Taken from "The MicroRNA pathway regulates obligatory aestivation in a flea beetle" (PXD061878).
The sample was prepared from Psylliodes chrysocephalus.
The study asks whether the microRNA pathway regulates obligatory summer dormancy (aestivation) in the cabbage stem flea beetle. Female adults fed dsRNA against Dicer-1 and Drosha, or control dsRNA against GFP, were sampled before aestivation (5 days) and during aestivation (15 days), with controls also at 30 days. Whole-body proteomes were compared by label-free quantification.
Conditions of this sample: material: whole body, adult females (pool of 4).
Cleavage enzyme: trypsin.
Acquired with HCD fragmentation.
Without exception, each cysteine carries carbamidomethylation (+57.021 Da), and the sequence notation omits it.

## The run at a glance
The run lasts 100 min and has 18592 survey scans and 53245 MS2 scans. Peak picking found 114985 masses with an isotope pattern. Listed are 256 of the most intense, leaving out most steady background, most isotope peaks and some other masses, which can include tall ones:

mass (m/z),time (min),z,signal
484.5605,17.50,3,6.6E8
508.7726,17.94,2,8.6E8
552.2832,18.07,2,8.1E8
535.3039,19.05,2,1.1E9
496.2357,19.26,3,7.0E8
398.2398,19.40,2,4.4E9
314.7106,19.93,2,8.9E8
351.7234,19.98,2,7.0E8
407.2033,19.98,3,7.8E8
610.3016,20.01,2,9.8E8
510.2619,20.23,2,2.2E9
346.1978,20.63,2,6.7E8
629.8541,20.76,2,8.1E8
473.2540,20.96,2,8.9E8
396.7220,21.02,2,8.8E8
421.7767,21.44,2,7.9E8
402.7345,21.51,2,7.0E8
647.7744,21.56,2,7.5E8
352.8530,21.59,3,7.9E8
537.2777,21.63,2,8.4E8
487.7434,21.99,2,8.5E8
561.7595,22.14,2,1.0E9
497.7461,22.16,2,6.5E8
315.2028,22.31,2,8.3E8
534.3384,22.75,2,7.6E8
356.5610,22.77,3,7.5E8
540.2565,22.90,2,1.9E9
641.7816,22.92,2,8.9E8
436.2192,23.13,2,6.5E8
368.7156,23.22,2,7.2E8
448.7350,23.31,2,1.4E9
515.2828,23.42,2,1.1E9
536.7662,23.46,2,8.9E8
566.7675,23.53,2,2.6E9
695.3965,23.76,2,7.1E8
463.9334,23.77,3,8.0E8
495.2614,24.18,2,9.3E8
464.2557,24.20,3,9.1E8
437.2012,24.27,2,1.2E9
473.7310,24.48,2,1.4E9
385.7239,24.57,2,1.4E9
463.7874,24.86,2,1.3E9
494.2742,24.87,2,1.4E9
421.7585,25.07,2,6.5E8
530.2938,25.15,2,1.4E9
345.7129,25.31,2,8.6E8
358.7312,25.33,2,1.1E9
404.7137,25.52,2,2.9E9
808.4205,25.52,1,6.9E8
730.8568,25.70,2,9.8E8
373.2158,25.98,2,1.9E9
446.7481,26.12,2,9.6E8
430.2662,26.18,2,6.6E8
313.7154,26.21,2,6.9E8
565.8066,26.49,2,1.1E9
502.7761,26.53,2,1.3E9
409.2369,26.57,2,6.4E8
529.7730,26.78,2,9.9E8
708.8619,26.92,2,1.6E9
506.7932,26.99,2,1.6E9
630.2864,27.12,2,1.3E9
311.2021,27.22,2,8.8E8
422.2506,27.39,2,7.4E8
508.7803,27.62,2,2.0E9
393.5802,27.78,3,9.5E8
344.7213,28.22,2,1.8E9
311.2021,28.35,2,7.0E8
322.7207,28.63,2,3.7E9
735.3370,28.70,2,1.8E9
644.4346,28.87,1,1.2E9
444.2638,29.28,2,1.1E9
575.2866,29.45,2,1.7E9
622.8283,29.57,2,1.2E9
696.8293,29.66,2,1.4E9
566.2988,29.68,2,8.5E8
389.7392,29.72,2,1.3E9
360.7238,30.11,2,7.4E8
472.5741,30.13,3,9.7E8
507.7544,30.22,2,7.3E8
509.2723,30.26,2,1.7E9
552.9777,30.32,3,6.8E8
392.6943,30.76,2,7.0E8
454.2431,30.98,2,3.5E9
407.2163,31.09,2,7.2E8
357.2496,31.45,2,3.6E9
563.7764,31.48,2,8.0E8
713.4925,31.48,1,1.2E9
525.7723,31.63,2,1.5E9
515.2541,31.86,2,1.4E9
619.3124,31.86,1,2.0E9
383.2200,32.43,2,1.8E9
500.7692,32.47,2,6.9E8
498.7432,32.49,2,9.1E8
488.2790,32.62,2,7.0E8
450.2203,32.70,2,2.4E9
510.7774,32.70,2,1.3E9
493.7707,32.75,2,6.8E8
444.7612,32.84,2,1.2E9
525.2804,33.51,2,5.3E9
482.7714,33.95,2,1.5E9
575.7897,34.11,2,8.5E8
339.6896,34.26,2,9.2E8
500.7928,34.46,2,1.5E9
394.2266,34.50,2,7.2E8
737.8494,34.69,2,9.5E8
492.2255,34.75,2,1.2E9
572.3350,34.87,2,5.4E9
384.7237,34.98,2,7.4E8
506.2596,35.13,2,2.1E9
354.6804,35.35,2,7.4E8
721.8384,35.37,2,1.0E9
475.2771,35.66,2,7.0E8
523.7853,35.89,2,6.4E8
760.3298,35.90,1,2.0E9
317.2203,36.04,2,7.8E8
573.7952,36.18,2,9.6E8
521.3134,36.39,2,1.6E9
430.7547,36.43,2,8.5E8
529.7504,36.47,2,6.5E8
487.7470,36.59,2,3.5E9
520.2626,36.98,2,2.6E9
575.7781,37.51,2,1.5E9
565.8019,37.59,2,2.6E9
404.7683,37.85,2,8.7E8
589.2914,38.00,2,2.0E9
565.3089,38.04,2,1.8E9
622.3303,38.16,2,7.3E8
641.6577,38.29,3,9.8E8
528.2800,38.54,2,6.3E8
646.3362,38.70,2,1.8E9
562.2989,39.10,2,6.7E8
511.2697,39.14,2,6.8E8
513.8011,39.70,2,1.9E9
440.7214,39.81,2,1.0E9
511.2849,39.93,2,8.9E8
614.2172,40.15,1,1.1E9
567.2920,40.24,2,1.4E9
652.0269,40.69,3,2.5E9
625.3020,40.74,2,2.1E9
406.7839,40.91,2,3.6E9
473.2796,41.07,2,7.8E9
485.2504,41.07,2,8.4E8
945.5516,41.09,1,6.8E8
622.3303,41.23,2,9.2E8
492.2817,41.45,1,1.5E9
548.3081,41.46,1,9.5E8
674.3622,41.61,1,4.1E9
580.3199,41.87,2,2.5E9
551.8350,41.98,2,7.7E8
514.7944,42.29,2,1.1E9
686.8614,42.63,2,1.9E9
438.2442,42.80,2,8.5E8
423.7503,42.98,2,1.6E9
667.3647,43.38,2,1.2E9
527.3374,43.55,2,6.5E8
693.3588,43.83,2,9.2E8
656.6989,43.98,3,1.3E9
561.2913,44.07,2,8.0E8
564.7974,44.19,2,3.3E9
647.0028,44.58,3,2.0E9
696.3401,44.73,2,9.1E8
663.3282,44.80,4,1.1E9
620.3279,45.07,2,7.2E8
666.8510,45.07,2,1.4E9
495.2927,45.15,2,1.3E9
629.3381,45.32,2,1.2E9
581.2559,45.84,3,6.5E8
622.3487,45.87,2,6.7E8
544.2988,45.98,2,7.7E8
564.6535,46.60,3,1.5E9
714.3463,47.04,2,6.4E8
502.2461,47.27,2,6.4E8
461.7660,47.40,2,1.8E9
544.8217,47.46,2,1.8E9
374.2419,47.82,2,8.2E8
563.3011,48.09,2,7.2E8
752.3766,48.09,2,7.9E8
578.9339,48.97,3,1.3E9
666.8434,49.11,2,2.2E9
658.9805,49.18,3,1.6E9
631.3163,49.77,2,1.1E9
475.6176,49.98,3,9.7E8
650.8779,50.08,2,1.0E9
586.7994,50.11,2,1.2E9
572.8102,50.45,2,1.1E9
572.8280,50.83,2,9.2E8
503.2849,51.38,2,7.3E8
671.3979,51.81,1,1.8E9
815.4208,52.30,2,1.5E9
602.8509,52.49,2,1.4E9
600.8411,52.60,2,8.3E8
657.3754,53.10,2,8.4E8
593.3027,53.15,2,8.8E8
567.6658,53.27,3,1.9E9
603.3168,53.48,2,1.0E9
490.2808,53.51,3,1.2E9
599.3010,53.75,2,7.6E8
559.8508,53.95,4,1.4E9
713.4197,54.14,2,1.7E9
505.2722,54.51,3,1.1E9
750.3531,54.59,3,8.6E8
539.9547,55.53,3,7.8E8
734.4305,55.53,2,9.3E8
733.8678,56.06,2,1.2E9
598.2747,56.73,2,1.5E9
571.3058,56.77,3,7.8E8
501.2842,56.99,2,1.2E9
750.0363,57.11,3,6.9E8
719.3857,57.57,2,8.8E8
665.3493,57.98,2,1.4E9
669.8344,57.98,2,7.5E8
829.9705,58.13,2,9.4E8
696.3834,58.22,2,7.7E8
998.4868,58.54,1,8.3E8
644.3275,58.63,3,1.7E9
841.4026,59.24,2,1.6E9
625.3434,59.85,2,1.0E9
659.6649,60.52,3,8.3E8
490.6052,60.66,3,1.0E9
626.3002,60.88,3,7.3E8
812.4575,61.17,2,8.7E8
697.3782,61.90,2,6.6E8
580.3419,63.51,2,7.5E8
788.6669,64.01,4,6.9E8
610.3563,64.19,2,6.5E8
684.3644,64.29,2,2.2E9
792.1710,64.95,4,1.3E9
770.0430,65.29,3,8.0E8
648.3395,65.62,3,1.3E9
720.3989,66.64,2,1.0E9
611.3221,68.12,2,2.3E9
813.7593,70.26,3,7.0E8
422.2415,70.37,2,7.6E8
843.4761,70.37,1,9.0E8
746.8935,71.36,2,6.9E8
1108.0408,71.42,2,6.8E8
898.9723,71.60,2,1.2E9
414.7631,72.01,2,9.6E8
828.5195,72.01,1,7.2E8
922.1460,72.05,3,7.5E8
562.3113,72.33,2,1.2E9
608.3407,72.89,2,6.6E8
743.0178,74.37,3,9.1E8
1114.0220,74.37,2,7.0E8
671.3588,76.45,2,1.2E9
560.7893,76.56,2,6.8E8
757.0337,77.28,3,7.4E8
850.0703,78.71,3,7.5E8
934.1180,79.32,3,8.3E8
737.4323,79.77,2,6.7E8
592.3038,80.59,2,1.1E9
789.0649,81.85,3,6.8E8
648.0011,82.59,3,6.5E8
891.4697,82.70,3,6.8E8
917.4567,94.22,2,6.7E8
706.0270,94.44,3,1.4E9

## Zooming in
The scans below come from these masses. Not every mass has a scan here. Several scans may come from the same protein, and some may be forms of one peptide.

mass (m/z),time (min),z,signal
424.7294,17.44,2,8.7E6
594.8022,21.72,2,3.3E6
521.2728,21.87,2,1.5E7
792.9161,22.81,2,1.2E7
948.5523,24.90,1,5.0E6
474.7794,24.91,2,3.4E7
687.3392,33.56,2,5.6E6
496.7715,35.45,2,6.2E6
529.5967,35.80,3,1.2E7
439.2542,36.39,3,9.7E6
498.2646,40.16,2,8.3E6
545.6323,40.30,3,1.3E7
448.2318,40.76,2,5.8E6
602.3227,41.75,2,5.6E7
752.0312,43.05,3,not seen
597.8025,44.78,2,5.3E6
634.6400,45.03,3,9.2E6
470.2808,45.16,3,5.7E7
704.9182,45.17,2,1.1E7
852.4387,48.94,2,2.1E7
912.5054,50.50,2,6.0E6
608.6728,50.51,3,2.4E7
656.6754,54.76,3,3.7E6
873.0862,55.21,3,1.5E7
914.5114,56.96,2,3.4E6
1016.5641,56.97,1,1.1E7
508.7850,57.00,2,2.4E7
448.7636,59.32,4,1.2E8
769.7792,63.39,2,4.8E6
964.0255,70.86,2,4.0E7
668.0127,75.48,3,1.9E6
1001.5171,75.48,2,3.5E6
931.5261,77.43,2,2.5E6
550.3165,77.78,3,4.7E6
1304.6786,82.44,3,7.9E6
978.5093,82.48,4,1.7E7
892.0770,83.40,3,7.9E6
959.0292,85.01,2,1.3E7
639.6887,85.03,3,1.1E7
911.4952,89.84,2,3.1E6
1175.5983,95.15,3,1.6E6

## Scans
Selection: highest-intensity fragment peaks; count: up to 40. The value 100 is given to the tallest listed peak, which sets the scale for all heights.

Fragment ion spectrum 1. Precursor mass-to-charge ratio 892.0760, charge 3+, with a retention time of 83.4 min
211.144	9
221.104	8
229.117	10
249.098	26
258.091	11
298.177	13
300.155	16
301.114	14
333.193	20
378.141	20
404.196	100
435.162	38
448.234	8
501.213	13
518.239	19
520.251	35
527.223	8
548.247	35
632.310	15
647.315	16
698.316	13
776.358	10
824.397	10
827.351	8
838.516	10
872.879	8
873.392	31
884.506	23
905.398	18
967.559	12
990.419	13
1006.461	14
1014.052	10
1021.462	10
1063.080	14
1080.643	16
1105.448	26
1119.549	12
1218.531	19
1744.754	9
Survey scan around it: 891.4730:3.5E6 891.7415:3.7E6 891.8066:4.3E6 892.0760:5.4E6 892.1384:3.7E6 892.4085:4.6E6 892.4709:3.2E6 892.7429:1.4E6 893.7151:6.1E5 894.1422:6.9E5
Ion assignments:
298.177,int. PLS
300.155,int. DLA
301.114,b3
333.193,y2
527.223,int. PDWQ
632.310,b6
698.316,y5
827.351,y6
872.879,y13++
990.419,y7
1021.462,y16++
1105.448,y8
1218.531,y9
1744.754,y13
First choice: GQDLAFPLSPDWQIDYESYDWK as its M+1 isotope
ID confidence: 90%
Source protein: Elongation factor 1-gamma (PSYICH_LOCUS10838, A0A9P0D676)

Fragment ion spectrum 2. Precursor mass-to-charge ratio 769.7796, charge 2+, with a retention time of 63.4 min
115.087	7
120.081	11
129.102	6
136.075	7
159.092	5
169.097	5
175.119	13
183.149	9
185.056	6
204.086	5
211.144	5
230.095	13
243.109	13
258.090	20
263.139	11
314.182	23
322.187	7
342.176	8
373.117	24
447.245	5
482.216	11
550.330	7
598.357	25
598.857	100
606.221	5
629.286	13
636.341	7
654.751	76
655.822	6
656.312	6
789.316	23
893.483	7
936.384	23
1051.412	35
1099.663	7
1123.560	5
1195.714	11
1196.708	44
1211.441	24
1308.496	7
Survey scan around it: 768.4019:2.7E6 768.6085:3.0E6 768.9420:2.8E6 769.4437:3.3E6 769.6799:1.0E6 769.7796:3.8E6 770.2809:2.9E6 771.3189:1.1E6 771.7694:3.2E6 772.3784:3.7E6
Ion assignments:
120.081,imm(F)
175.119,y1
322.187,y2
373.117,int. DPC
482.216,y3
606.221,y8++
629.286,y4
654.751,y9++
789.316,y5
936.384,y6
1051.412,y7
1211.441,y8
1308.496,y9
First choice: DDPCDFCFCFR
ID confidence: 99%
Source protein: VWFC domain-containing protein (PSYICH_LOCUS1763, A0A9P0CEY0)

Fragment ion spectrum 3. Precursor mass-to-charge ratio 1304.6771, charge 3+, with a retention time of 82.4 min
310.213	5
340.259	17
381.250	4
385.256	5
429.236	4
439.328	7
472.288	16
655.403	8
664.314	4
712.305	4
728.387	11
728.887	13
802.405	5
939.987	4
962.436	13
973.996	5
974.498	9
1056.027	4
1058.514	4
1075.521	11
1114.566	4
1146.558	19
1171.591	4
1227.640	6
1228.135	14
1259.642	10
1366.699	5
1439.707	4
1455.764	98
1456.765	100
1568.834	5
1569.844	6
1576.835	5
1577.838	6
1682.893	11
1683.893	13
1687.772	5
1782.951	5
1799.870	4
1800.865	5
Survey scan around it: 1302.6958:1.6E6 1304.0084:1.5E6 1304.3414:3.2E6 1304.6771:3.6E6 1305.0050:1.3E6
Ion assignments:
310.213,int. IPV
340.259,b3
381.250,int. PVIA
385.256,y3
429.236,int. IVTD
439.328,b4
472.288,y4
655.403,b6
712.305,int. PSFDHQ
728.387,y13++
728.887,y13++ isotope
802.405,y7
962.436,y8
973.996,b18-H2O++
974.498,b18-NH3++
1056.027,b19-NH3++
1075.521,y9
1146.558,y10
1227.640,b22++
1228.135,b22++ isotope
1259.642,y11
1366.699,b12
1455.764,y13
1456.765,y13 isotope
1568.834,y14
1569.844,y14 isotope
1576.835,b14
1577.838,b14 isotope
1682.893,y15
1683.893,y15 isotope
First choice: LLIVTDPSFDHQPITEASYVNIPVIALCNTDSPLR as its M+3 isotope
ID confidence: 50%
Not ruled out: LLIVTDPSFDHQPITEASYVN[+0.9840]IPVIALCNTDSPLR as its M+2 isotope (confidence 35%)
Source protein: Small ribosomal subunit protein uS2 (PSYICH_LOCUS10625, A0A9P0GHB9)

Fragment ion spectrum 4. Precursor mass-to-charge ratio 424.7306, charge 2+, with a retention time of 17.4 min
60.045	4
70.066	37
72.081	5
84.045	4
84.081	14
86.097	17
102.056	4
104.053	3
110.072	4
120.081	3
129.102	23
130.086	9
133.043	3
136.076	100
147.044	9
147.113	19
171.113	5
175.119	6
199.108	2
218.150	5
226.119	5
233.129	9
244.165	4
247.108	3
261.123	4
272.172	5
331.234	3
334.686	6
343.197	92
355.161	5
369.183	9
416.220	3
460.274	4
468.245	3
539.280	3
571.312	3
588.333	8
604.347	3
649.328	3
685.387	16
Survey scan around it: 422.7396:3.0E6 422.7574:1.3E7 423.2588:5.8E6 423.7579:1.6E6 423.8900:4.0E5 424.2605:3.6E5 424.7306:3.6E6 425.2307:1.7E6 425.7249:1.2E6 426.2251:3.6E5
Ion assignments:
70.066,imm(P)
84.045,imm(E-H2O)
84.081,imm(K-NH3)
86.097,imm(L/I)
102.056,imm(E)
129.102,y1-H2O
130.086,y1-NH3
136.076,imm(Y)
147.113,y1
218.150,y2
226.119,int. PQ
233.129,a2
261.123,b2
331.234,y3
334.686,y6-NH3++
343.197,y6++
355.161,int. PQE
416.220,parent-NH3++
460.274,y4
468.245,int. PQEL
539.280,int. PQELA
571.312,y5-NH3
588.333,y5
685.387,y6
First choice: YPQELAK
ID confidence: 99%
Source protein: Elongation factor 1-gamma (PSYICH_LOCUS10838, A0A9P0D676)

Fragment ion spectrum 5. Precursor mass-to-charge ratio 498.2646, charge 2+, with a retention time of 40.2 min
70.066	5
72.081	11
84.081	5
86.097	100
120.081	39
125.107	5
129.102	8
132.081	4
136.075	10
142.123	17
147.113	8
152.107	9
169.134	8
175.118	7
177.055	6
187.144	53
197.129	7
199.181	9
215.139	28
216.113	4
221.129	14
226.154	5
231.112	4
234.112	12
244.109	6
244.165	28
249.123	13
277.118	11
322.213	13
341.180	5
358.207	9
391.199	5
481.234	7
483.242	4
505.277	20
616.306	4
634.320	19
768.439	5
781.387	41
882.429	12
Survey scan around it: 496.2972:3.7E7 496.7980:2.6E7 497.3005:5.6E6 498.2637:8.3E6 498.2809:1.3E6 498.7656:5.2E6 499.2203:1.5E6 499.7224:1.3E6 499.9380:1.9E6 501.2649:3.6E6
Ion assignments:
70.066,imm(P)
84.081,imm(K-NH3)
86.097,imm(L/I)
120.081,imm(F)
129.102,y1-H2O
147.113,y1
187.144,a2
197.129,b2-H2O
215.139,b2
221.129,int. TF-CO
226.154,y2-H2O
231.112,int. TF-H2O
244.165,y2
249.123,int. TF
277.118,int. FE
341.180,y3-NH3
358.207,y3
391.199,y6++
505.277,y4
616.306,y5-H2O
634.320,y5
781.387,y6
882.429,y7
First choice: LTFEFNPK
ID confidence: 99%
Source protein: Ku70/Ku80 N-terminal alpha/beta domain-containing protein (PSYICH_LOCUS2749, A0A9P0G3W2)

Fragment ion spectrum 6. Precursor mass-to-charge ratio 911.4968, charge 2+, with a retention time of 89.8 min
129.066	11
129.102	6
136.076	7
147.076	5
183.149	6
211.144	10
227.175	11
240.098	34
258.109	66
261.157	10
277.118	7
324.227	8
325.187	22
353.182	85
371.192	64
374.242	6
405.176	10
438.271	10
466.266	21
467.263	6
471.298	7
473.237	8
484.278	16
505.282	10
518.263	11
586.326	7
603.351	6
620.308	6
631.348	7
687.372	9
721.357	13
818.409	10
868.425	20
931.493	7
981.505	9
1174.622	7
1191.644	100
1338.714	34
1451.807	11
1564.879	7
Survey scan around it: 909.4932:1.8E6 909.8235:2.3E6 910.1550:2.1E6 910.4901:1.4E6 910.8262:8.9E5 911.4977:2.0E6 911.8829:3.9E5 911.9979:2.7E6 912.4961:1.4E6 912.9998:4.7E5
Ion assignments:
129.102,y1-H2O
183.149,int. PL-CO
211.144,int. PL
227.175,int. LL
240.098,b2-H2O
258.109,b2
261.157,y2
324.227,int. PLI
353.182,b3-H2O
371.192,b3
374.242,y3
466.266,b4-H2O
471.298,int. LLFP
484.278,b4
505.282,y4
603.351,a5
620.308,y5
631.348,b5
687.372,int. PLIFTD
721.357,y6
868.425,y7
981.505,y8
1174.622,y10-NH3
1191.644,y10
1338.714,y11
1451.807,y12
1564.879,y13
First choice: EQLLFPLIFTDMLNK
ID confidence: 99%
Source protein: Small ribosomal subunit protein uS9m (PSYICH_LOCUS9284, A0A9P0CYB0)

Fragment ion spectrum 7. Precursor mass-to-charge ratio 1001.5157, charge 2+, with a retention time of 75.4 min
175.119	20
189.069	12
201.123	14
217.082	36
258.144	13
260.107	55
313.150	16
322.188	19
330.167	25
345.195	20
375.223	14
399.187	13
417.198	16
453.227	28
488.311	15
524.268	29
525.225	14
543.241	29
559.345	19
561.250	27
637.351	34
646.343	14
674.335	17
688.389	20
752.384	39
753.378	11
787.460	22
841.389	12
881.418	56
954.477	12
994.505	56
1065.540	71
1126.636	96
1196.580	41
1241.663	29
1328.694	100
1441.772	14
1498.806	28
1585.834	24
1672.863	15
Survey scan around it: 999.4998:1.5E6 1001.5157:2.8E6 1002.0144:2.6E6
Ion assignments:
201.123,int. LS
217.082,b2
258.144,y2-H2O
330.167,b3
375.223,y3
399.187,b4-H2O
417.198,b4
488.311,y4
543.241,b6-H2O
559.345,y5
561.250,b6
646.343,a7
674.335,b7
688.389,y6
787.460,y7
1126.636,y10
1241.663,y11
1328.694,y12
1441.772,y13
1498.806,y14
1585.834,y15
1672.863,y16
First choice: TDLSSGISDPEIVEALVEK
ID confidence: 99%
Source protein: Uncharacterized protein (PSYICH_LOCUS9736, A0A9P0D4V7)

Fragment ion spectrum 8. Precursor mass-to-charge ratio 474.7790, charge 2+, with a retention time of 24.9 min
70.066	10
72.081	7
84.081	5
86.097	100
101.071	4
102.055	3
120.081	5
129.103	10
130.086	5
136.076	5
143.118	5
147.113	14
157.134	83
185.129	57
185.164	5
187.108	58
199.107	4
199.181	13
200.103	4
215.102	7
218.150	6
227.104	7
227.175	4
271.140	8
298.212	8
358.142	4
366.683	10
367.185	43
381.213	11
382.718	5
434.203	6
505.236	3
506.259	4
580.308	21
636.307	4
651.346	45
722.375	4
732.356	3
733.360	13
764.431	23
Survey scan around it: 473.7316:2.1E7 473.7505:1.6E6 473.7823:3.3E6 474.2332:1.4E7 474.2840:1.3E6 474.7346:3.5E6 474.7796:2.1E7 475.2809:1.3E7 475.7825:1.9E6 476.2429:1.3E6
Ion assignments:
84.081,imm(K-NH3)
86.097,imm(L/I)
101.071,imm(Q)
129.103,y1-H2O
130.086,y1-NH3
136.076,imm(Y)
147.113,y1
157.134,a2
185.129,b2
199.181,int. LI-CO
200.103,int. AQ
218.150,y2
227.175,int. LI
271.140,int. AAQ
298.212,b3
381.213,y3
382.718,y7++
434.203,int. AAQY
580.308,y5
651.346,y6
764.431,y7
First choice: ALIAAQYAK
ID confidence: 99%
Source protein: Elongation factor 1-gamma (PSYICH_LOCUS10838, A0A9P0D676)

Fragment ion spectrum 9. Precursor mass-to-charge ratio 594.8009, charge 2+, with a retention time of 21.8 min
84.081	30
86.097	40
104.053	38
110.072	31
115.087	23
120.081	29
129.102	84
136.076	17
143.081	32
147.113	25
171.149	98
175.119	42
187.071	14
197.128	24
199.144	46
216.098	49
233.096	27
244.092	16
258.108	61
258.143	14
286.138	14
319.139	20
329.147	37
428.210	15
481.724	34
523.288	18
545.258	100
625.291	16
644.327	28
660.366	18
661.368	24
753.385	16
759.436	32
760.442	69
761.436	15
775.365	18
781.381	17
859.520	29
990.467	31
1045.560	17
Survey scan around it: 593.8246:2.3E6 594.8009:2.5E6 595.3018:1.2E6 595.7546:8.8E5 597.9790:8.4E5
Ion assignments:
84.081,imm(K-NH3)
104.053,imm(M)
129.102,y1-H2O
147.113,y1
171.149,a2
199.144,b2
258.143,y2-H2O
545.258,y5
644.327,y6
775.365,y7
990.467,y9
First choice: VVNTMVPGDEK
ID confidence: 99%
Source protein: Ku70/Ku80 N-terminal alpha/beta domain-containing protein (PSYICH_LOCUS2749, A0A9P0G3W2)
Another precursor seems to contribute: AADAVVDEIKR [z=2] - b2 143.081, y1 175.119, b3 258.108, b4 329.147, y5 660.366, y6 759.436

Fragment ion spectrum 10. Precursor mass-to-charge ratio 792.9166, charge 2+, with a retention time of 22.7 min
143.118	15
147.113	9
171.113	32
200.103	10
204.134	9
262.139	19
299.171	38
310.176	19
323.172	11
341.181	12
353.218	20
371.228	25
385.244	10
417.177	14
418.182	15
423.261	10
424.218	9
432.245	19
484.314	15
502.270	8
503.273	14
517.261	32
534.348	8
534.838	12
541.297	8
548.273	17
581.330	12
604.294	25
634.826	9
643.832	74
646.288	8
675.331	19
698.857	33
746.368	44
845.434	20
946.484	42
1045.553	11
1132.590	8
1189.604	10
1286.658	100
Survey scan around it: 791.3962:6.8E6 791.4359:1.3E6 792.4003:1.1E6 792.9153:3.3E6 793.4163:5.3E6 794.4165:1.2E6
Ion assignments:
143.118,a2
147.113,y1
171.113,b2
200.103,int. AQ
204.134,y2
299.171,b3
341.181,int. PGSV
371.228,int. VTVA
517.261,y5
541.297,int. PGSVTV
604.294,y6
634.826,y14-H2O++
643.832,y14++
675.331,y7
698.857,y15-H2O++
746.368,y8
845.434,y9
946.484,y10
1045.553,y11
1132.590,y12
1189.604,y13
1286.658,y14
First choice: VAQPGSVTVAASPSEGK
ID confidence: 99%
Source protein: Elongation factor 1-gamma (PSYICH_LOCUS10838, A0A9P0D676)

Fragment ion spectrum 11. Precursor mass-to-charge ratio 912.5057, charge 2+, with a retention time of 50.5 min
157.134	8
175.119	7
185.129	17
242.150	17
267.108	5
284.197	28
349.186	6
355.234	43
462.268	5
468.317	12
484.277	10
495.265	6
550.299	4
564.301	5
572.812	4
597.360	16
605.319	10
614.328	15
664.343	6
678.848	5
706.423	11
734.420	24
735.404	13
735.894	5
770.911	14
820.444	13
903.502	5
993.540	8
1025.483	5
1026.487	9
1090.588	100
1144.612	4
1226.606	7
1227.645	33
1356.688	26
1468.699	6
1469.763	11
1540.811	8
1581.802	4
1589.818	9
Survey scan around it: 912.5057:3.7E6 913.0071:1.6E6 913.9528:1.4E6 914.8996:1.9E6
Ion assignments:
157.134,a2
175.119,y1
185.129,b2
267.108,int. EH
284.197,b3
349.186,y3
355.234,b4
462.268,y4
468.317,b5
597.360,b6
605.319,y11-H2O++
614.328,y11++
678.848,y12++
706.423,a7
734.420,b7
770.911,y14++
820.444,y15++
903.502,parent-H2O++
993.540,y9
1090.588,y10
1227.645,y11
1356.688,y12
1469.763,y13
1540.811,y14
First choice: AIVAIEHPGEVFVISSR
ID confidence: 99%
Source protein: Small ribosomal subunit protein uS2 (PSYICH_LOCUS10625, A0A9P0GHB9)

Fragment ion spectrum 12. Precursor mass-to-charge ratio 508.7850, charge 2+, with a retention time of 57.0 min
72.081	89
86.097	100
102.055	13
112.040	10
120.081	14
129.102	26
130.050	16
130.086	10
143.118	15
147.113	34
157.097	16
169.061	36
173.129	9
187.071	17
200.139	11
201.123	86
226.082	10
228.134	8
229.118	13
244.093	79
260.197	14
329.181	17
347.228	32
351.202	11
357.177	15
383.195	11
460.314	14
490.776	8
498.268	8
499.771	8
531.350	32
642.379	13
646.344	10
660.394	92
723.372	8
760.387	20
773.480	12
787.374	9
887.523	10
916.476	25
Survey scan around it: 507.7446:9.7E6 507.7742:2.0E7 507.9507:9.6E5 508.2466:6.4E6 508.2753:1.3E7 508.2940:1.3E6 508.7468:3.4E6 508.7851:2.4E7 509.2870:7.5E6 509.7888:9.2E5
Ion assignments:
86.097,imm(L/I)
102.055,a1
129.102,y1-H2O
130.050,b1
130.086,y1-NH3
147.113,y1
169.061,b2-H2O
173.129,int. LS-CO
187.071,b2
201.123,int. LS
226.082,b3-H2O
228.134,int. GGI
244.093,b3
260.197,y2
329.181,a4
347.228,y3
357.177,b4
460.314,y4
531.350,y5
642.379,y6-H2O
660.394,y6
773.480,y7
887.523,y9
First choice: [+42.0106]-SGGIEALSLK
ID confidence: 99%
Source protein: Small ribosomal subunit protein uS2 (PSYICH_LOCUS10625, A0A9P0GHB9)

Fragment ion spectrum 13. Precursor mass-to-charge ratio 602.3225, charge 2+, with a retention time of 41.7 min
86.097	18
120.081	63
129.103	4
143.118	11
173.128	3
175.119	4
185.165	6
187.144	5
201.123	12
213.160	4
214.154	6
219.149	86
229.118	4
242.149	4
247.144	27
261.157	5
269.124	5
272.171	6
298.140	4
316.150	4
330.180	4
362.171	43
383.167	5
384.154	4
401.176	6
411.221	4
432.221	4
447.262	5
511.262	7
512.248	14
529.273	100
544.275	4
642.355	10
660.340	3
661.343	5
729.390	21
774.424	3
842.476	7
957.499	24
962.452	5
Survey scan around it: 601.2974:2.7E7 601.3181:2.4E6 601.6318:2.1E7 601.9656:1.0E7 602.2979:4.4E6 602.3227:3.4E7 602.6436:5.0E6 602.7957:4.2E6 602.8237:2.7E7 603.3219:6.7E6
Ion assignments:
86.097,imm(L/I)
120.081,imm(F)
129.103,y1-H2O
173.128,int. IS-CO
201.123,int. IS
219.149,a2
229.118,int. DI
247.144,b2
261.157,y2
269.124,int. PGN
298.140,int. DIS-H2O
316.150,int. DIS
362.171,b3
383.167,int. PGNN
432.221,y4
512.248,y5-NH3
529.273,y5
544.275,b5-H2O
642.355,y6
729.390,y7
842.476,y8
957.499,y9
First choice: FVDISIPGNNK
ID confidence: 99%
Source protein: Small ribosomal subunit protein uS2 (PSYICH_LOCUS10625, A0A9P0GHB9)

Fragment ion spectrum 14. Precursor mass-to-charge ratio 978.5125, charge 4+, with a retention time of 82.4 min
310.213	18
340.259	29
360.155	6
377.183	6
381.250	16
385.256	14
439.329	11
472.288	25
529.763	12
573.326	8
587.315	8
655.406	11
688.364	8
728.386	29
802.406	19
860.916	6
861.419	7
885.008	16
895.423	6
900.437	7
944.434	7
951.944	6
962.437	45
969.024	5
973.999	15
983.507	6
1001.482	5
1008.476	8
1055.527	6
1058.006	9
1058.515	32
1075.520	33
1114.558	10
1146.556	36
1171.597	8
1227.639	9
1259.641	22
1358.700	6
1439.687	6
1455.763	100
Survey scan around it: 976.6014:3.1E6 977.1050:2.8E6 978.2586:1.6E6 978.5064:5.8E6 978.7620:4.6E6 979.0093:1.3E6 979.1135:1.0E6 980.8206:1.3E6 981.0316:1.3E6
Ion assignments:
310.213,int. IPV
340.259,b3
377.183,int. YVN
381.250,int. PVIA
385.256,y3
439.329,b4
472.288,y4
587.315,y5
655.406,b6
688.364,y6
728.386,y13++
802.406,y7
944.434,y8-H2O
962.437,y8
973.999,b18-H2O++
1055.527,b19-H2O++
1075.520,y9
1146.556,y10
1227.639,b22++
1259.641,y11
1358.700,y12
1455.763,y13
First choice: LLIVTDPSFDHQPITEASYVNIPVIALCNTDSPLR as its M+2 isotope
ID confidence: 85%
Source protein: Small ribosomal subunit protein uS2 (PSYICH_LOCUS10625, A0A9P0GHB9)

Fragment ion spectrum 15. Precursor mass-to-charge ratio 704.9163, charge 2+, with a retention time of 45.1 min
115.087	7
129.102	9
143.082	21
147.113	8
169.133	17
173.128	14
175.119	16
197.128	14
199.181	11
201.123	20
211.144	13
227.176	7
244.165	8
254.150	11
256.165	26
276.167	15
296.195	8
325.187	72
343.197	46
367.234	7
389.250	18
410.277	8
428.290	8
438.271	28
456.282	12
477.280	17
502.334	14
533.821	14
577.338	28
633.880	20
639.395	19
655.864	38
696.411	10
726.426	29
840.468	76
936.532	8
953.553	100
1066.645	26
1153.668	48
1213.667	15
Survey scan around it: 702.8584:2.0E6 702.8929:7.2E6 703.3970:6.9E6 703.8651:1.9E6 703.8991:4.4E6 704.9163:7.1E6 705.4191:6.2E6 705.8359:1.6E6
Ion assignments:
115.087,a2
143.082,b2
173.128,int. LS-CO
175.119,y1
199.181,int. IL-CO
201.123,int. LS
227.176,int. IL
256.165,b3
276.167,y2
325.187,b4-H2O
343.197,b4
389.250,y3
428.290,a5
438.271,b5-H2O
456.282,b5
477.280,y8++
502.334,y4
533.821,y9++
577.338,y10++
633.880,y11++
639.395,y5
696.411,parent-NH3++
726.426,y6
840.468,y7
936.532,y8-NH3
953.553,y8
1066.645,y9
1153.668,y10
First choice: AALSILNSHLLTR
ID confidence: 99%
Source protein: Elongation factor 1-gamma (PSYICH_LOCUS10838, A0A9P0D676)

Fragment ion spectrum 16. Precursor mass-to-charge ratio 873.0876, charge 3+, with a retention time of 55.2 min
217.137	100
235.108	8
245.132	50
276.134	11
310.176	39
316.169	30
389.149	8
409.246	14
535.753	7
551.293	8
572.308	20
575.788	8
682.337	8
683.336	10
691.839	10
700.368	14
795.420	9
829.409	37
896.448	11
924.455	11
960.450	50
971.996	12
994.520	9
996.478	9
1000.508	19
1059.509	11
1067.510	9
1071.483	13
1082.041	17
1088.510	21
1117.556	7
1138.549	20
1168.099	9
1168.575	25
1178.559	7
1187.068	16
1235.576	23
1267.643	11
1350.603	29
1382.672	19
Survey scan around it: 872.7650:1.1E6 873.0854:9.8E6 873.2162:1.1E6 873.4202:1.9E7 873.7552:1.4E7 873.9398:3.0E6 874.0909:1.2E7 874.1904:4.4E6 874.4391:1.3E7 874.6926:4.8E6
Ion assignments:
217.137,a2
245.132,b2
276.134,int. FQ
310.176,y2
316.169,b3
389.149,int. QME
409.246,y3
535.753,y8-H2O++
572.308,y4
575.788,b12-H2O++
682.337,b7
683.336,y5-NH3
691.839,b14++
700.368,y5
795.420,b8
829.409,y6
960.450,y7
1071.483,y8-NH3
1088.510,y8
1168.575,b12
1178.559,y21-NH3++
1187.068,y21++
1235.576,y9
1267.643,b13
1350.603,y10
1382.672,b14
First choice: MLAAGTHLGTTNVDFQMEQYVYK
ID confidence: 99%
Source protein: Small ribosomal subunit protein uS2 (PSYICH_LOCUS10625, A0A9P0GHB9)

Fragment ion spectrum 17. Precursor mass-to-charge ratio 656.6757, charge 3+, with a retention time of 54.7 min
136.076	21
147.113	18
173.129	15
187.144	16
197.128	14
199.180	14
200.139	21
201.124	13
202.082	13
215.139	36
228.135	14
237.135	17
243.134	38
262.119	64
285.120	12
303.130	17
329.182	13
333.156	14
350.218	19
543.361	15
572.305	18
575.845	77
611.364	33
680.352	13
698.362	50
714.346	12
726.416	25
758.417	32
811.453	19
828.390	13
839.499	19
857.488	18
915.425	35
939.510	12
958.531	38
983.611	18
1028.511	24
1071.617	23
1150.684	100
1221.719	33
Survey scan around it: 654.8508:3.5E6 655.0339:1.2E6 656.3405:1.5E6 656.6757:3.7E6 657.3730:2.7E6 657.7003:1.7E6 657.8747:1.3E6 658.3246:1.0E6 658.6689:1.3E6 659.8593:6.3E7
Ion assignments:
147.113,y1
237.135,b2
329.182,int. QLS
350.218,b3
680.352,b6-H2O
698.362,b6
714.346,y6
811.453,b7
828.390,y7
915.425,y8
939.510,b8
1028.511,y9
First choice: VHLFSNIQLSNSFMTTK as its M+1 isotope
ID confidence: 99%
Source protein: Ku70/Ku80 N-terminal alpha/beta domain-containing protein (PSYICH_LOCUS2749, A0A9P0G3W2)

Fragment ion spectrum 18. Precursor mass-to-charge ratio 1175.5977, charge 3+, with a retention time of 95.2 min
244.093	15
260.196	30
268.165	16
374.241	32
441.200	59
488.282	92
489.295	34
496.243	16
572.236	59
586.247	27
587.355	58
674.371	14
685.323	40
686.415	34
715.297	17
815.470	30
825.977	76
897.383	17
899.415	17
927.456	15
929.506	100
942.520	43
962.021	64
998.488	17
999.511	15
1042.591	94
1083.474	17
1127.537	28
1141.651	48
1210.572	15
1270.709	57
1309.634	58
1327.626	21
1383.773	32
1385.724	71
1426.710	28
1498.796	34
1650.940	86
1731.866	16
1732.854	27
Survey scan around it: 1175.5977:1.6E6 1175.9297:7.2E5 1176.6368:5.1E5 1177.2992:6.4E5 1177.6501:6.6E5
Ion assignments:
244.093,int. DQ
260.196,y2
374.241,y3
488.282,y4
587.355,y5
686.415,y6
715.297,int. PMEEVE
815.470,y7
899.415,b8
929.506,y8
998.488,b9
1042.591,y9
1127.537,b10
1141.651,y10
1210.572,b11-H2O
1270.709,y11
1309.634,b12-H2O
1327.626,b12
1385.724,y12
1426.710,b13
1498.796,y13
First choice: LLDAPMEEVETVVVDQEQLDEVLNEVVNNIK as its M+1 isotope
ID confidence: 98%
Source protein: Ku70/Ku80 N-terminal alpha/beta domain-containing protein (PSYICH_LOCUS2749, A0A9P0G3W2)

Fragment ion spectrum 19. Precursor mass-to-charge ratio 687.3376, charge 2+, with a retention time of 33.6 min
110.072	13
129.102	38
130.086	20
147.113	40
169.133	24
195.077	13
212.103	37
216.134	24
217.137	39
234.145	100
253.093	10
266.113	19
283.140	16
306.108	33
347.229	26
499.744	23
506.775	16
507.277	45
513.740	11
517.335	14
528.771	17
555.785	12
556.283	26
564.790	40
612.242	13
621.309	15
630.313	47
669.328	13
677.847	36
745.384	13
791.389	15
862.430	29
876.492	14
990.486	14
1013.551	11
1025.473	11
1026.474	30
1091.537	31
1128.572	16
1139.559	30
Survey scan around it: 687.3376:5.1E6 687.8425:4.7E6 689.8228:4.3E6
Ion assignments:
129.102,y1-H2O
130.086,y1-NH3
147.113,y1
195.077,b2-NH3
212.103,b2
266.113,b3-NH3
283.140,b3
621.309,y11-H2O++
630.313,y11++
791.389,y6
862.430,y7
990.486,y8
1091.537,y9
First choice: NPATQASEEWLK
ID confidence: 99%
Source protein: Uncharacterized protein (PSYICH_LOCUS9736, A0A9P0D4V7)

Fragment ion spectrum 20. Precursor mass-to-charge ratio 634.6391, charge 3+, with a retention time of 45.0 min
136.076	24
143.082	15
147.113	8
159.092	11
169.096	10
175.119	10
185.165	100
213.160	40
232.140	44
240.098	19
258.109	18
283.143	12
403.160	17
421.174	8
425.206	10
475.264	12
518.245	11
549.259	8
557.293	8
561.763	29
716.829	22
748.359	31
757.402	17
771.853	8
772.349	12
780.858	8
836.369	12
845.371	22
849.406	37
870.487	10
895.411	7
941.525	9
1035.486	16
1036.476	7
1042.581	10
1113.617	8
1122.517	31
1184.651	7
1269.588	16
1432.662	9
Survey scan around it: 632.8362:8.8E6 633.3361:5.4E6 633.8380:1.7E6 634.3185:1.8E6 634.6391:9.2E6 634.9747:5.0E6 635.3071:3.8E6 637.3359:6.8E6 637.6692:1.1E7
Ion assignments:
136.076,imm(Y)
159.092,imm(W)
175.119,y1
185.165,a2
213.160,b2
232.140,y2
240.098,int. EQ-H2O
258.109,int. EQ
403.160,int. EQY-H2O
421.174,int. EQY
425.206,y8++
475.264,y4
518.245,y9++
561.763,y10++
716.829,y12++
748.359,y7
771.853,y13-H2O++
772.349,y13-NH3++
780.858,y13++
836.369,y14-H2O++
849.406,y8
1035.486,y9
1036.476,b8-NH3
1122.517,y10
1269.588,y11
1432.662,y12
First choice: LVEQYFSWTGTDKDGR
ID confidence: 99%
Source protein: Elongation factor 1-gamma (PSYICH_LOCUS10838, A0A9P0D676)

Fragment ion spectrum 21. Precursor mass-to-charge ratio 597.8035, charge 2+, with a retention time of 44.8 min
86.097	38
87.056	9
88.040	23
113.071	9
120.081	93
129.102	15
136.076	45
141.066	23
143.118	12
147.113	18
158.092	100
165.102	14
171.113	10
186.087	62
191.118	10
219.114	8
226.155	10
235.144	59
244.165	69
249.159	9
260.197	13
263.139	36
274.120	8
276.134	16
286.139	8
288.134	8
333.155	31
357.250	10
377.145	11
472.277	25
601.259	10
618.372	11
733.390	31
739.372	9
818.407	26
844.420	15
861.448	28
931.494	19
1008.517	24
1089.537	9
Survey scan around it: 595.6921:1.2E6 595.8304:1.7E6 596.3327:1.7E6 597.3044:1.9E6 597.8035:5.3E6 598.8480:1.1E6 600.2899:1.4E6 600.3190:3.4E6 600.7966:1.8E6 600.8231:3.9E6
Ion assignments:
86.097,imm(L/I)
87.056,a1
88.040,imm(D)
120.081,imm(F)
129.102,y1-H2O
147.113,y1
158.092,a2
186.087,b2
191.118,int. AF-CO
219.114,int. AF
226.155,y2-H2O
244.165,y2
276.134,int. FQ
333.155,b3
357.250,y3
377.145,int. DFN
733.390,y6
844.420,y7-NH3
861.448,y7
1008.517,y8
First choice: NAFQDFNLPK as its M+1 isotope
ID confidence: 99%
Source protein: Ku70/Ku80 N-terminal alpha/beta domain-containing protein (PSYICH_LOCUS2749, A0A9P0G3W2)

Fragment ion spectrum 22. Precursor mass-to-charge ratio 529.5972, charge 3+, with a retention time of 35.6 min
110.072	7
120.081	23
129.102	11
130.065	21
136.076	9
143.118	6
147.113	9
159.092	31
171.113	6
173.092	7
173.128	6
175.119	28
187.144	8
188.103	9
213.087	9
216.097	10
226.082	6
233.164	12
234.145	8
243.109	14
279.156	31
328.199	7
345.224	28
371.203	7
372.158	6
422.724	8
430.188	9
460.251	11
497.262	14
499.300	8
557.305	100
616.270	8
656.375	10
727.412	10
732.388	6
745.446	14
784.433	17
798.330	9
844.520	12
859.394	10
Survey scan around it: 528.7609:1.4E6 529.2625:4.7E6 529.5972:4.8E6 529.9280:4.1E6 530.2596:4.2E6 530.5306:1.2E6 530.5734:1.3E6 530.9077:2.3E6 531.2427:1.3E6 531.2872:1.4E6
Ion assignments: no assignments
First choice: no confident match

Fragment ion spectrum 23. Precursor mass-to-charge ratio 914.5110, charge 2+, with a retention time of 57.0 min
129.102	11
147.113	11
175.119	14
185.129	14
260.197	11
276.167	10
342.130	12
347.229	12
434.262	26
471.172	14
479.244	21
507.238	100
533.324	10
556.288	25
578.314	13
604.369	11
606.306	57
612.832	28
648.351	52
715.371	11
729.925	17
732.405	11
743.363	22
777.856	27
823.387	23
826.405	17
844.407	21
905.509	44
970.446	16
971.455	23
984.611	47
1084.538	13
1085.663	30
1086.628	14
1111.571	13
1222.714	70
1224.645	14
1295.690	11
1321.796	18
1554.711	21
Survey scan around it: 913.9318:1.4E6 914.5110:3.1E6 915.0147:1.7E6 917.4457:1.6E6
Ion assignments: no assignments
First choice: no peptide assigned

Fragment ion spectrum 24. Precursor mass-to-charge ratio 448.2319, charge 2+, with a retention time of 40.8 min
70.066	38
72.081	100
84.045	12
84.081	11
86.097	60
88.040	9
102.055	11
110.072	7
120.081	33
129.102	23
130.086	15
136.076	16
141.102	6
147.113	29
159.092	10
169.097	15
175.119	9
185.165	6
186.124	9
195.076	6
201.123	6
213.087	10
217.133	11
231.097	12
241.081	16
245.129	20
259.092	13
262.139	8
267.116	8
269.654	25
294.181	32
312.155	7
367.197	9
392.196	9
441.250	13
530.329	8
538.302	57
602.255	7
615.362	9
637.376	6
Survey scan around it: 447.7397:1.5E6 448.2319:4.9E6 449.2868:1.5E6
Ion assignments:
70.066,imm(P)
72.081,imm(V)
84.045,imm(E-H2O)
84.081,imm(K-NH3)
102.055,a1
120.081,imm(F)
129.102,y1-H2O
130.086,y1-NH3
147.113,y1
217.133,int. PF-CO
231.097,a2
241.081,b2-H2O
245.129,int. PF
259.092,b2
269.654,y4++
294.181,y2
392.196,int. PFF
441.250,y3
538.302,y4
637.376,y5
First choice: EEVPFFK
ID confidence: 99%
Source protein: Ku70/Ku80 N-terminal alpha/beta domain-containing protein (PSYICH_LOCUS2749, A0A9P0G3W2)

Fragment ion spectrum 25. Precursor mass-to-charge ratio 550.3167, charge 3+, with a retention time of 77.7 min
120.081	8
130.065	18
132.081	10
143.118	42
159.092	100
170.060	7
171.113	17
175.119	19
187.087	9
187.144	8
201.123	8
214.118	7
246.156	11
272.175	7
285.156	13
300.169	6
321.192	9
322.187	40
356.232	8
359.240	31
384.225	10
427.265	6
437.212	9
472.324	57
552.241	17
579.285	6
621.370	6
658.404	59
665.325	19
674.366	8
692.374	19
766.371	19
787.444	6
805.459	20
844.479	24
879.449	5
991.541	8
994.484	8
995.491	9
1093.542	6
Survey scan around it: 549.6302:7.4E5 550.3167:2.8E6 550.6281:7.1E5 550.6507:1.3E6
Ion assignments:
143.118,int. IG-CO
159.092,imm(W)
171.113,int. IG
175.119,y1
201.123,int. SI
246.156,y2
272.175,int. LW-CO
300.169,int. LW
321.192,y5-NH3++
359.240,y3
472.324,y4
579.285,b6
658.404,y5
674.366,b7-H2O
692.374,b7
787.444,b8-H2O
805.459,b8
844.479,y6
991.541,b9
First choice: SPHSIGLLWWLLAR
ID confidence: 99%
Source protein: Small ribosomal subunit protein uS2 (PSYICH_LOCUS10625, A0A9P0GHB9)

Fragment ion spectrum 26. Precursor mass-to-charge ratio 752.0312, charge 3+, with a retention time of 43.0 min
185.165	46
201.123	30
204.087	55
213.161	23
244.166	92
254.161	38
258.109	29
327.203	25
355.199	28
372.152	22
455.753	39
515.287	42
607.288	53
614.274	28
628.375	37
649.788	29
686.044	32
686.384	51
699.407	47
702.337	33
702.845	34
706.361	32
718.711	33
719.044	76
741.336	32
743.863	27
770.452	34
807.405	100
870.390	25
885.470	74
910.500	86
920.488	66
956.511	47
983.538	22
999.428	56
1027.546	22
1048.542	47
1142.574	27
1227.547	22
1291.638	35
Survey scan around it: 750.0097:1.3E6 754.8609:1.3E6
Ion assignments:
244.166,y2
258.109,int. DAA
327.203,int. AALA
355.199,y3-H2O
515.287,y5
614.274,b10++
628.375,y6
649.788,b11++
699.407,y7
741.336,b6
770.452,y8
870.390,b7
885.470,y9
956.511,y10
999.428,b8
1027.546,y11
1142.574,y12
1227.547,b10
First choice: KEQEPEEELDAADAALAAEPK
ID confidence: 99%
Source protein: Elongation factor 1-gamma (PSYICH_LOCUS10838, A0A9P0D676)

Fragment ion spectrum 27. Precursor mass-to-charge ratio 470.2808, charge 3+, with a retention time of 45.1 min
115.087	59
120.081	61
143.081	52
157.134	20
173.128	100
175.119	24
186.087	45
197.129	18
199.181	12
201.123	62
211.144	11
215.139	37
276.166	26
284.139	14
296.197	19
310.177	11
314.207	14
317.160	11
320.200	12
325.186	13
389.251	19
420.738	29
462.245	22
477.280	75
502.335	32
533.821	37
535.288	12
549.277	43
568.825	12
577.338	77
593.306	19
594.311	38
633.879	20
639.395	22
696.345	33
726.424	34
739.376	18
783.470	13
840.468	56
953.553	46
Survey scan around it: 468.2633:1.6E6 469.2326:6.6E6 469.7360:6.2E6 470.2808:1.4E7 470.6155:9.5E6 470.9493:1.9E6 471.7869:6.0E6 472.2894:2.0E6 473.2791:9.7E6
The same neutral mass as scan 15, in a different charge state and at about the same time. Shared peaks include that scan's y5, y6, y7, y8, y8++, y9++, y10++ and y11++.
Ion assignments:
115.087,a2
143.081,b2
173.128,int. LS-CO
175.119,y1
197.129,int. LT-H2O
201.123,int. LS
215.139,int. LT
276.166,y2
296.197,int. LSI-H2O
314.207,int. LSI
320.200,y5++
325.186,b4-H2O
389.251,y3
420.738,y7++
477.280,y8++
502.335,y4
533.821,y9++
568.825,y10-NH3++
577.338,y10++
633.879,y11++
639.395,y5
726.424,y6
840.468,y7
953.553,y8
First choice: AALSILNSHLLTR
ID confidence: 99%
Source protein: Elongation factor 1-gamma (PSYICH_LOCUS10838, A0A9P0D676)

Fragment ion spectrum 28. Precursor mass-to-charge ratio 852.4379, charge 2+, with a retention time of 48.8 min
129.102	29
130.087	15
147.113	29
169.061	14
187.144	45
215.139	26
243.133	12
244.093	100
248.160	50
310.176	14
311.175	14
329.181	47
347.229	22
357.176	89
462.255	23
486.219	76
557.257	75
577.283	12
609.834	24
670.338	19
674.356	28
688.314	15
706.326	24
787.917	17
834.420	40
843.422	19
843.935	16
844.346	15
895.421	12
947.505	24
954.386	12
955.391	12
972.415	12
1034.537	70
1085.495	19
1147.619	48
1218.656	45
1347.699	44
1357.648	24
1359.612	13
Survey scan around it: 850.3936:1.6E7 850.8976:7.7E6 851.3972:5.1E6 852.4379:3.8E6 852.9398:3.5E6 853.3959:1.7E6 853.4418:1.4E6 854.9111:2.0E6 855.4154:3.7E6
Against scan 12, the neutral mass is about 687.31 Da heavier. Shared peaks include scan 12's b3, b4 and y1. Moved by the same mass: scan 12's y2 to 947.505 (y8 here), y3 to 1034.537 (y9 here), y4 to 1147.619 (y10 here), y5 to 1218.656 (y11 here), y6 to 1347.699 (y12 here).
Ion assignments:
129.102,y1-H2O
130.087,y1-NH3
147.113,y1
169.061,b2-H2O
215.139,int. IE-CO
243.133,int. IE
244.093,b3
248.160,y2
329.181,a4
347.229,y3
357.176,b4
462.255,y4
486.219,b5
557.257,b6
577.283,y5
609.834,y11++
670.338,b7
674.356,y12++
688.314,y6-H2O
706.326,y6
787.917,y15++
834.420,y7
947.505,y8
1034.537,y9
1147.619,y10
1218.656,y11
1347.699,y12
1357.648,b13
First choice: [+42.0106]-SGGIEALSLKEDDVTK
ID confidence: 99%
Source protein: Small ribosomal subunit protein uS2 (PSYICH_LOCUS10625, A0A9P0GHB9)

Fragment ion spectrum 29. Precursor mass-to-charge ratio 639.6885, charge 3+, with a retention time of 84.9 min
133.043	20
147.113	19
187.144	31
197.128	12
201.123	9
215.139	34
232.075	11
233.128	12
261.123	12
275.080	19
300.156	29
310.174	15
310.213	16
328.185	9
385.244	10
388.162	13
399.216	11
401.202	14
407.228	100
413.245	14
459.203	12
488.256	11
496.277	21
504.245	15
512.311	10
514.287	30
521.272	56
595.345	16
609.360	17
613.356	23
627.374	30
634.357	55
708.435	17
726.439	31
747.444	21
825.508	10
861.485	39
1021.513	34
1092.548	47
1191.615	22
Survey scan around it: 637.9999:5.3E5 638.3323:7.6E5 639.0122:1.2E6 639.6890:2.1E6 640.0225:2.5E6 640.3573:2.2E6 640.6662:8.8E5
Ion assignments:
133.043,imm(C(cam))
147.113,y1
187.144,a2
197.128,b2-H2O
215.139,b2
232.075,int. AC
233.128,int. PY-CO
261.123,int. PY
275.080,int. CN
300.156,int. LAD
310.174,y2
310.213,b3-H2O
328.185,int. DIV
401.202,int. TLAD
407.228,y3
459.203,int. ACNL
496.277,b5-H2O
504.245,y4-NH3
514.287,b5
521.272,y4
609.360,b6-H2O
627.374,b6
634.357,y5
708.435,b7-H2O
726.439,b7
747.444,y6
825.508,b8
861.485,y7
1021.513,y8
1092.548,y9
1191.615,y10
First choice: LTLADIVVACNLLNPYK
ID confidence: 99%
Source protein: Elongation factor 1-gamma (PSYICH_LOCUS10838, A0A9P0D676)

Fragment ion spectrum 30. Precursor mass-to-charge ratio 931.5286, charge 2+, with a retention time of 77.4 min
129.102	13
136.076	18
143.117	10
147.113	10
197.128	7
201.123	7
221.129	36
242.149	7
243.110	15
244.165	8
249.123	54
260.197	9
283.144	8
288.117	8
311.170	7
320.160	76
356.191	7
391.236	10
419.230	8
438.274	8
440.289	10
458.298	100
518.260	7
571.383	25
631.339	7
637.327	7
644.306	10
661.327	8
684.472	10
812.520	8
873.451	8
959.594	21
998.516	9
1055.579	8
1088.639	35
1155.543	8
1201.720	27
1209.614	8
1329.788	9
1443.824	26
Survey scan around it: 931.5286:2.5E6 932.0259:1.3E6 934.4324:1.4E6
Ion assignments:
129.102,y1-H2O
147.113,y1
221.129,a2
242.149,int. QI
243.110,int. NQ
249.123,b2
260.197,y2
320.160,b3
356.191,int. NQI
391.236,a4
419.230,b4
440.289,y4-H2O
458.298,y4
518.260,int. QIEF
571.383,y5
644.306,b6-NH3
661.327,b6
684.472,y6
812.520,y7
959.594,y8
1088.639,y9
1201.720,y10
1329.788,y11
1443.824,y12
First choice: TFAVNQIEFQILPTIK
ID confidence: 99%
Source protein: Ku70/Ku80 N-terminal alpha/beta domain-containing protein (PSYICH_LOCUS2749, A0A9P0G3W2)

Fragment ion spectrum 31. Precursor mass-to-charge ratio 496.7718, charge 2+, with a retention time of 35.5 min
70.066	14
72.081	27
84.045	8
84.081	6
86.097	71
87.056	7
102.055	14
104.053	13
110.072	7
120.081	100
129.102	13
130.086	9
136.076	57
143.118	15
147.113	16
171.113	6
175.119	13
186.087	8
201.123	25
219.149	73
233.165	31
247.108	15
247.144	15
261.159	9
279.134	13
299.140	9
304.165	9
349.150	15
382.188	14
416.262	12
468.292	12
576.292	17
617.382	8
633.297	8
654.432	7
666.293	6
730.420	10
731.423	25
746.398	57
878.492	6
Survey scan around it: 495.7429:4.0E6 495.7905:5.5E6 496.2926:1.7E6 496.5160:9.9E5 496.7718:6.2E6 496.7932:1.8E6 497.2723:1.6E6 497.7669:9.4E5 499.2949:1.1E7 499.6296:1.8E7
Ion assignments:
72.081,imm(V)
84.045,imm(Q-NH3)
86.097,imm(L/I)
120.081,imm(F)
143.118,int. GI-CO
171.113,int. GI
175.119,y1
219.149,a2
247.144,b2
304.165,b3
416.262,y3
576.292,y4
746.398,y6
First choice: FVGICIQR
ID confidence: 99%
Source protein: Large ribosomal subunit protein bL19m (PSYICH_LOCUS13942, A0A9P0D103)

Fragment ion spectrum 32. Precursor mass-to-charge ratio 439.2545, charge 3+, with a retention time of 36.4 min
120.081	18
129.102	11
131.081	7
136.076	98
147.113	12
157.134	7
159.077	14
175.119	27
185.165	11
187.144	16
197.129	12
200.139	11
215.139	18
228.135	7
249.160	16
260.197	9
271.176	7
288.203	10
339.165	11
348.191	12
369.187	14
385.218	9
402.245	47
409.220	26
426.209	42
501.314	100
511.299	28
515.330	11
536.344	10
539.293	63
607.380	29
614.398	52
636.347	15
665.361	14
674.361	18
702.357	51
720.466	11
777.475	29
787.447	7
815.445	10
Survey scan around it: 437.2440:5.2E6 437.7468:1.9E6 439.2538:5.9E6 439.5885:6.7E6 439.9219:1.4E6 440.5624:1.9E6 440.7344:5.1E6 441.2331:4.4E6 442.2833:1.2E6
Ion assignments:
136.076,imm(Y)
175.119,y1
200.139,int. NL-CO
228.135,int. NL
271.176,y2-NH3
288.203,y2
369.187,b3
385.218,y3-NH3
402.245,y3
426.209,b4
501.314,y4
511.299,a5
539.293,b5
614.398,y5
674.361,a6
702.357,b6
787.447,a7
815.445,b7
First choice: RPDGIYIVNLR
ID confidence: 99%
Source protein: Small ribosomal subunit protein uS2 (PSYICH_LOCUS10625, A0A9P0GHB9)

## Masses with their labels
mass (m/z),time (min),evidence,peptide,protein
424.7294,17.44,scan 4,YPQELAK,Elongation factor 1-gamma (A0A9P0D676)
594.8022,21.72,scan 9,VVNTMVPGDEK,Ku70/Ku80 N-terminal alpha/beta domain-containing protein (A0A9P0G3W2)
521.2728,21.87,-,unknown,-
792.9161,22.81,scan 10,VAQPGSVTVAASPSEGK,Elongation factor 1-gamma (A0A9P0D676)
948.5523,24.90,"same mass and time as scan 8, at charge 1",ALIAAQYAK,Elongation factor 1-gamma (A0A9P0D676)
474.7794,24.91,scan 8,ALIAAQYAK,Elongation factor 1-gamma (A0A9P0D676)
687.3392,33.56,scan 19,NPATQASEEWLK,Uncharacterized protein (A0A9P0D4V7)
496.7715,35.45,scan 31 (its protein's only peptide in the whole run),FVGICIQR,Large ribosomal subunit protein bL19m (A0A9P0D103) (rests on one peptide)
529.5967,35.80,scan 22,unknown,-
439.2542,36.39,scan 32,RPDGIYIVNLR,Small ribosomal subunit protein uS2 (A0A9P0GHB9)
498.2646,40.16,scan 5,LTFEFNPK,Ku70/Ku80 N-terminal alpha/beta domain-containing protein (A0A9P0G3W2)
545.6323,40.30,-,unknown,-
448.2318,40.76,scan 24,EEVPFFK,Ku70/Ku80 N-terminal alpha/beta domain-containing protein (A0A9P0G3W2)
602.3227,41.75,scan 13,FVDISIPGNNK,Small ribosomal subunit protein uS2 (A0A9P0GHB9)
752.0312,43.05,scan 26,KEQEPEEELDAADAALAAEPK,Elongation factor 1-gamma (A0A9P0D676)
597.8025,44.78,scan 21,NAFQDFNLPK as its M+1 isotope,Ku70/Ku80 N-terminal alpha/beta domain-containing protein (A0A9P0G3W2)
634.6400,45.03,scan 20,LVEQYFSWTGTDKDGR,Elongation factor 1-gamma (A0A9P0D676)
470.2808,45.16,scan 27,AALSILNSHLLTR,Elongation factor 1-gamma (A0A9P0D676)
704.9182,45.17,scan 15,AALSILNSHLLTR,Elongation factor 1-gamma (A0A9P0D676)
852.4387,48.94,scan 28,[+42.0106]-SGGIEALSLKEDDVTK,Small ribosomal subunit protein uS2 (A0A9P0GHB9)
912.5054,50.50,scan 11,AIVAIEHPGEVFVISSR,Small ribosomal subunit protein uS2 (A0A9P0GHB9)
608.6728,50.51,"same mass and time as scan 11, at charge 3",AIVAIEHPGEVFVISSR,Small ribosomal subunit protein uS2 (A0A9P0GHB9)
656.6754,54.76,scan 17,VHLFSNIQLSNSFMTTK as its M+1 isotope,Ku70/Ku80 N-terminal alpha/beta domain-containing protein (A0A9P0G3W2)
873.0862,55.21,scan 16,MLAAGTHLGTTNVDFQMEQYVYK,Small ribosomal subunit protein uS2 (A0A9P0GHB9)
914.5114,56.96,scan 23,unknown,-
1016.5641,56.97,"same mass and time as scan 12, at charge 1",[+42.0106]-SGGIEALSLK,Small ribosomal subunit protein uS2 (A0A9P0GHB9)
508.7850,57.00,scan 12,[+42.0106]-SGGIEALSLK,Small ribosomal subunit protein uS2 (A0A9P0GHB9)
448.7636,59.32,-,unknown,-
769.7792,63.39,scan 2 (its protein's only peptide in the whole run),DDPCDFCFCFR,VWFC domain-containing protein (A0A9P0CEY0) (rests on one peptide)
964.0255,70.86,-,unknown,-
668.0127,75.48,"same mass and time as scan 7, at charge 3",TDLSSGISDPEIVEALVEK,Uncharacterized protein (A0A9P0D4V7)
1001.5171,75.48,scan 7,TDLSSGISDPEIVEALVEK,Uncharacterized protein (A0A9P0D4V7)
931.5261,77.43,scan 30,TFAVNQIEFQILPTIK,Ku70/Ku80 N-terminal alpha/beta domain-containing protein (A0A9P0G3W2)
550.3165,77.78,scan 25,SPHSIGLLWWLLAR,Small ribosomal subunit protein uS2 (A0A9P0GHB9)
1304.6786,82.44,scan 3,LLIVTDPSFDHQPITEASYVNIPVIALCNTDSPLR as its M+3 isotope (uncertain),Small ribosomal subunit protein uS2 (A0A9P0GHB9)
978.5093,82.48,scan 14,LLIVTDPSFDHQPITEASYVNIPVIALCNTDSPLR as its M+2 isotope,Small ribosomal subunit protein uS2 (A0A9P0GHB9)
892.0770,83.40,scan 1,GQDLAFPLSPDWQIDYESYDWK as its M+1 isotope,Elongation factor 1-gamma (A0A9P0D676)
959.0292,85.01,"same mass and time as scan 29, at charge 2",LTLADIVVACNLLNPYK,Elongation factor 1-gamma (A0A9P0D676)
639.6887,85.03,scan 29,LTLADIVVACNLLNPYK,Elongation factor 1-gamma (A0A9P0D676)
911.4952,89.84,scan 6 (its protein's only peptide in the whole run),EQLLFPLIFTDMLNK,Small ribosomal subunit protein uS9m (A0A9P0CYB0) (rests on one peptide)
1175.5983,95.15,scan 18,LLDAPMEEVETVVVDQEQLDEVLNEVVNNIK as its M+1 isotope,Ku70/Ku80 N-terminal alpha/beta domain-containing protein (A0A9P0G3W2)

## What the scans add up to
- Scans 1, 4, 8, 10, 15, 20, 26, 27 and 29: 8 peptides of Elongation factor 1-gamma (PSYICH_LOCUS10838, A0A9P0D676). These scans cover residues 18-26, 137-149, 157-173, 213-229, 248-268, 320-326, 371-392 and 404-419 of its 428 residues.
- Scans 3, 11, 12, 13, 14, 16, 25, 28 and 32: 8 peptides of Small ribosomal subunit protein uS2 (PSYICH_LOCUS10625, A0A9P0GHB9). These scans cover residues 2-40, 42-52, 64-80 and 121-180 of its 302 residues.
- Scans 5, 9, 17, 18, 21, 24 and 30: 7 peptides of Ku70/Ku80 N-terminal alpha/beta domain-containing protein (PSYICH_LOCUS2749, A0A9P0G3W2). These scans cover residues 170-185, 250-266, 270-280, 304-313, 343-349, 429-436 and 454-484 of its 510 residues.
- Scans 7 and 19: 2 peptides of Uncharacterized protein (PSYICH_LOCUS9736, A0A9P0D4V7). These scans cover residues 35-46 and 84-102 of its 133 residues.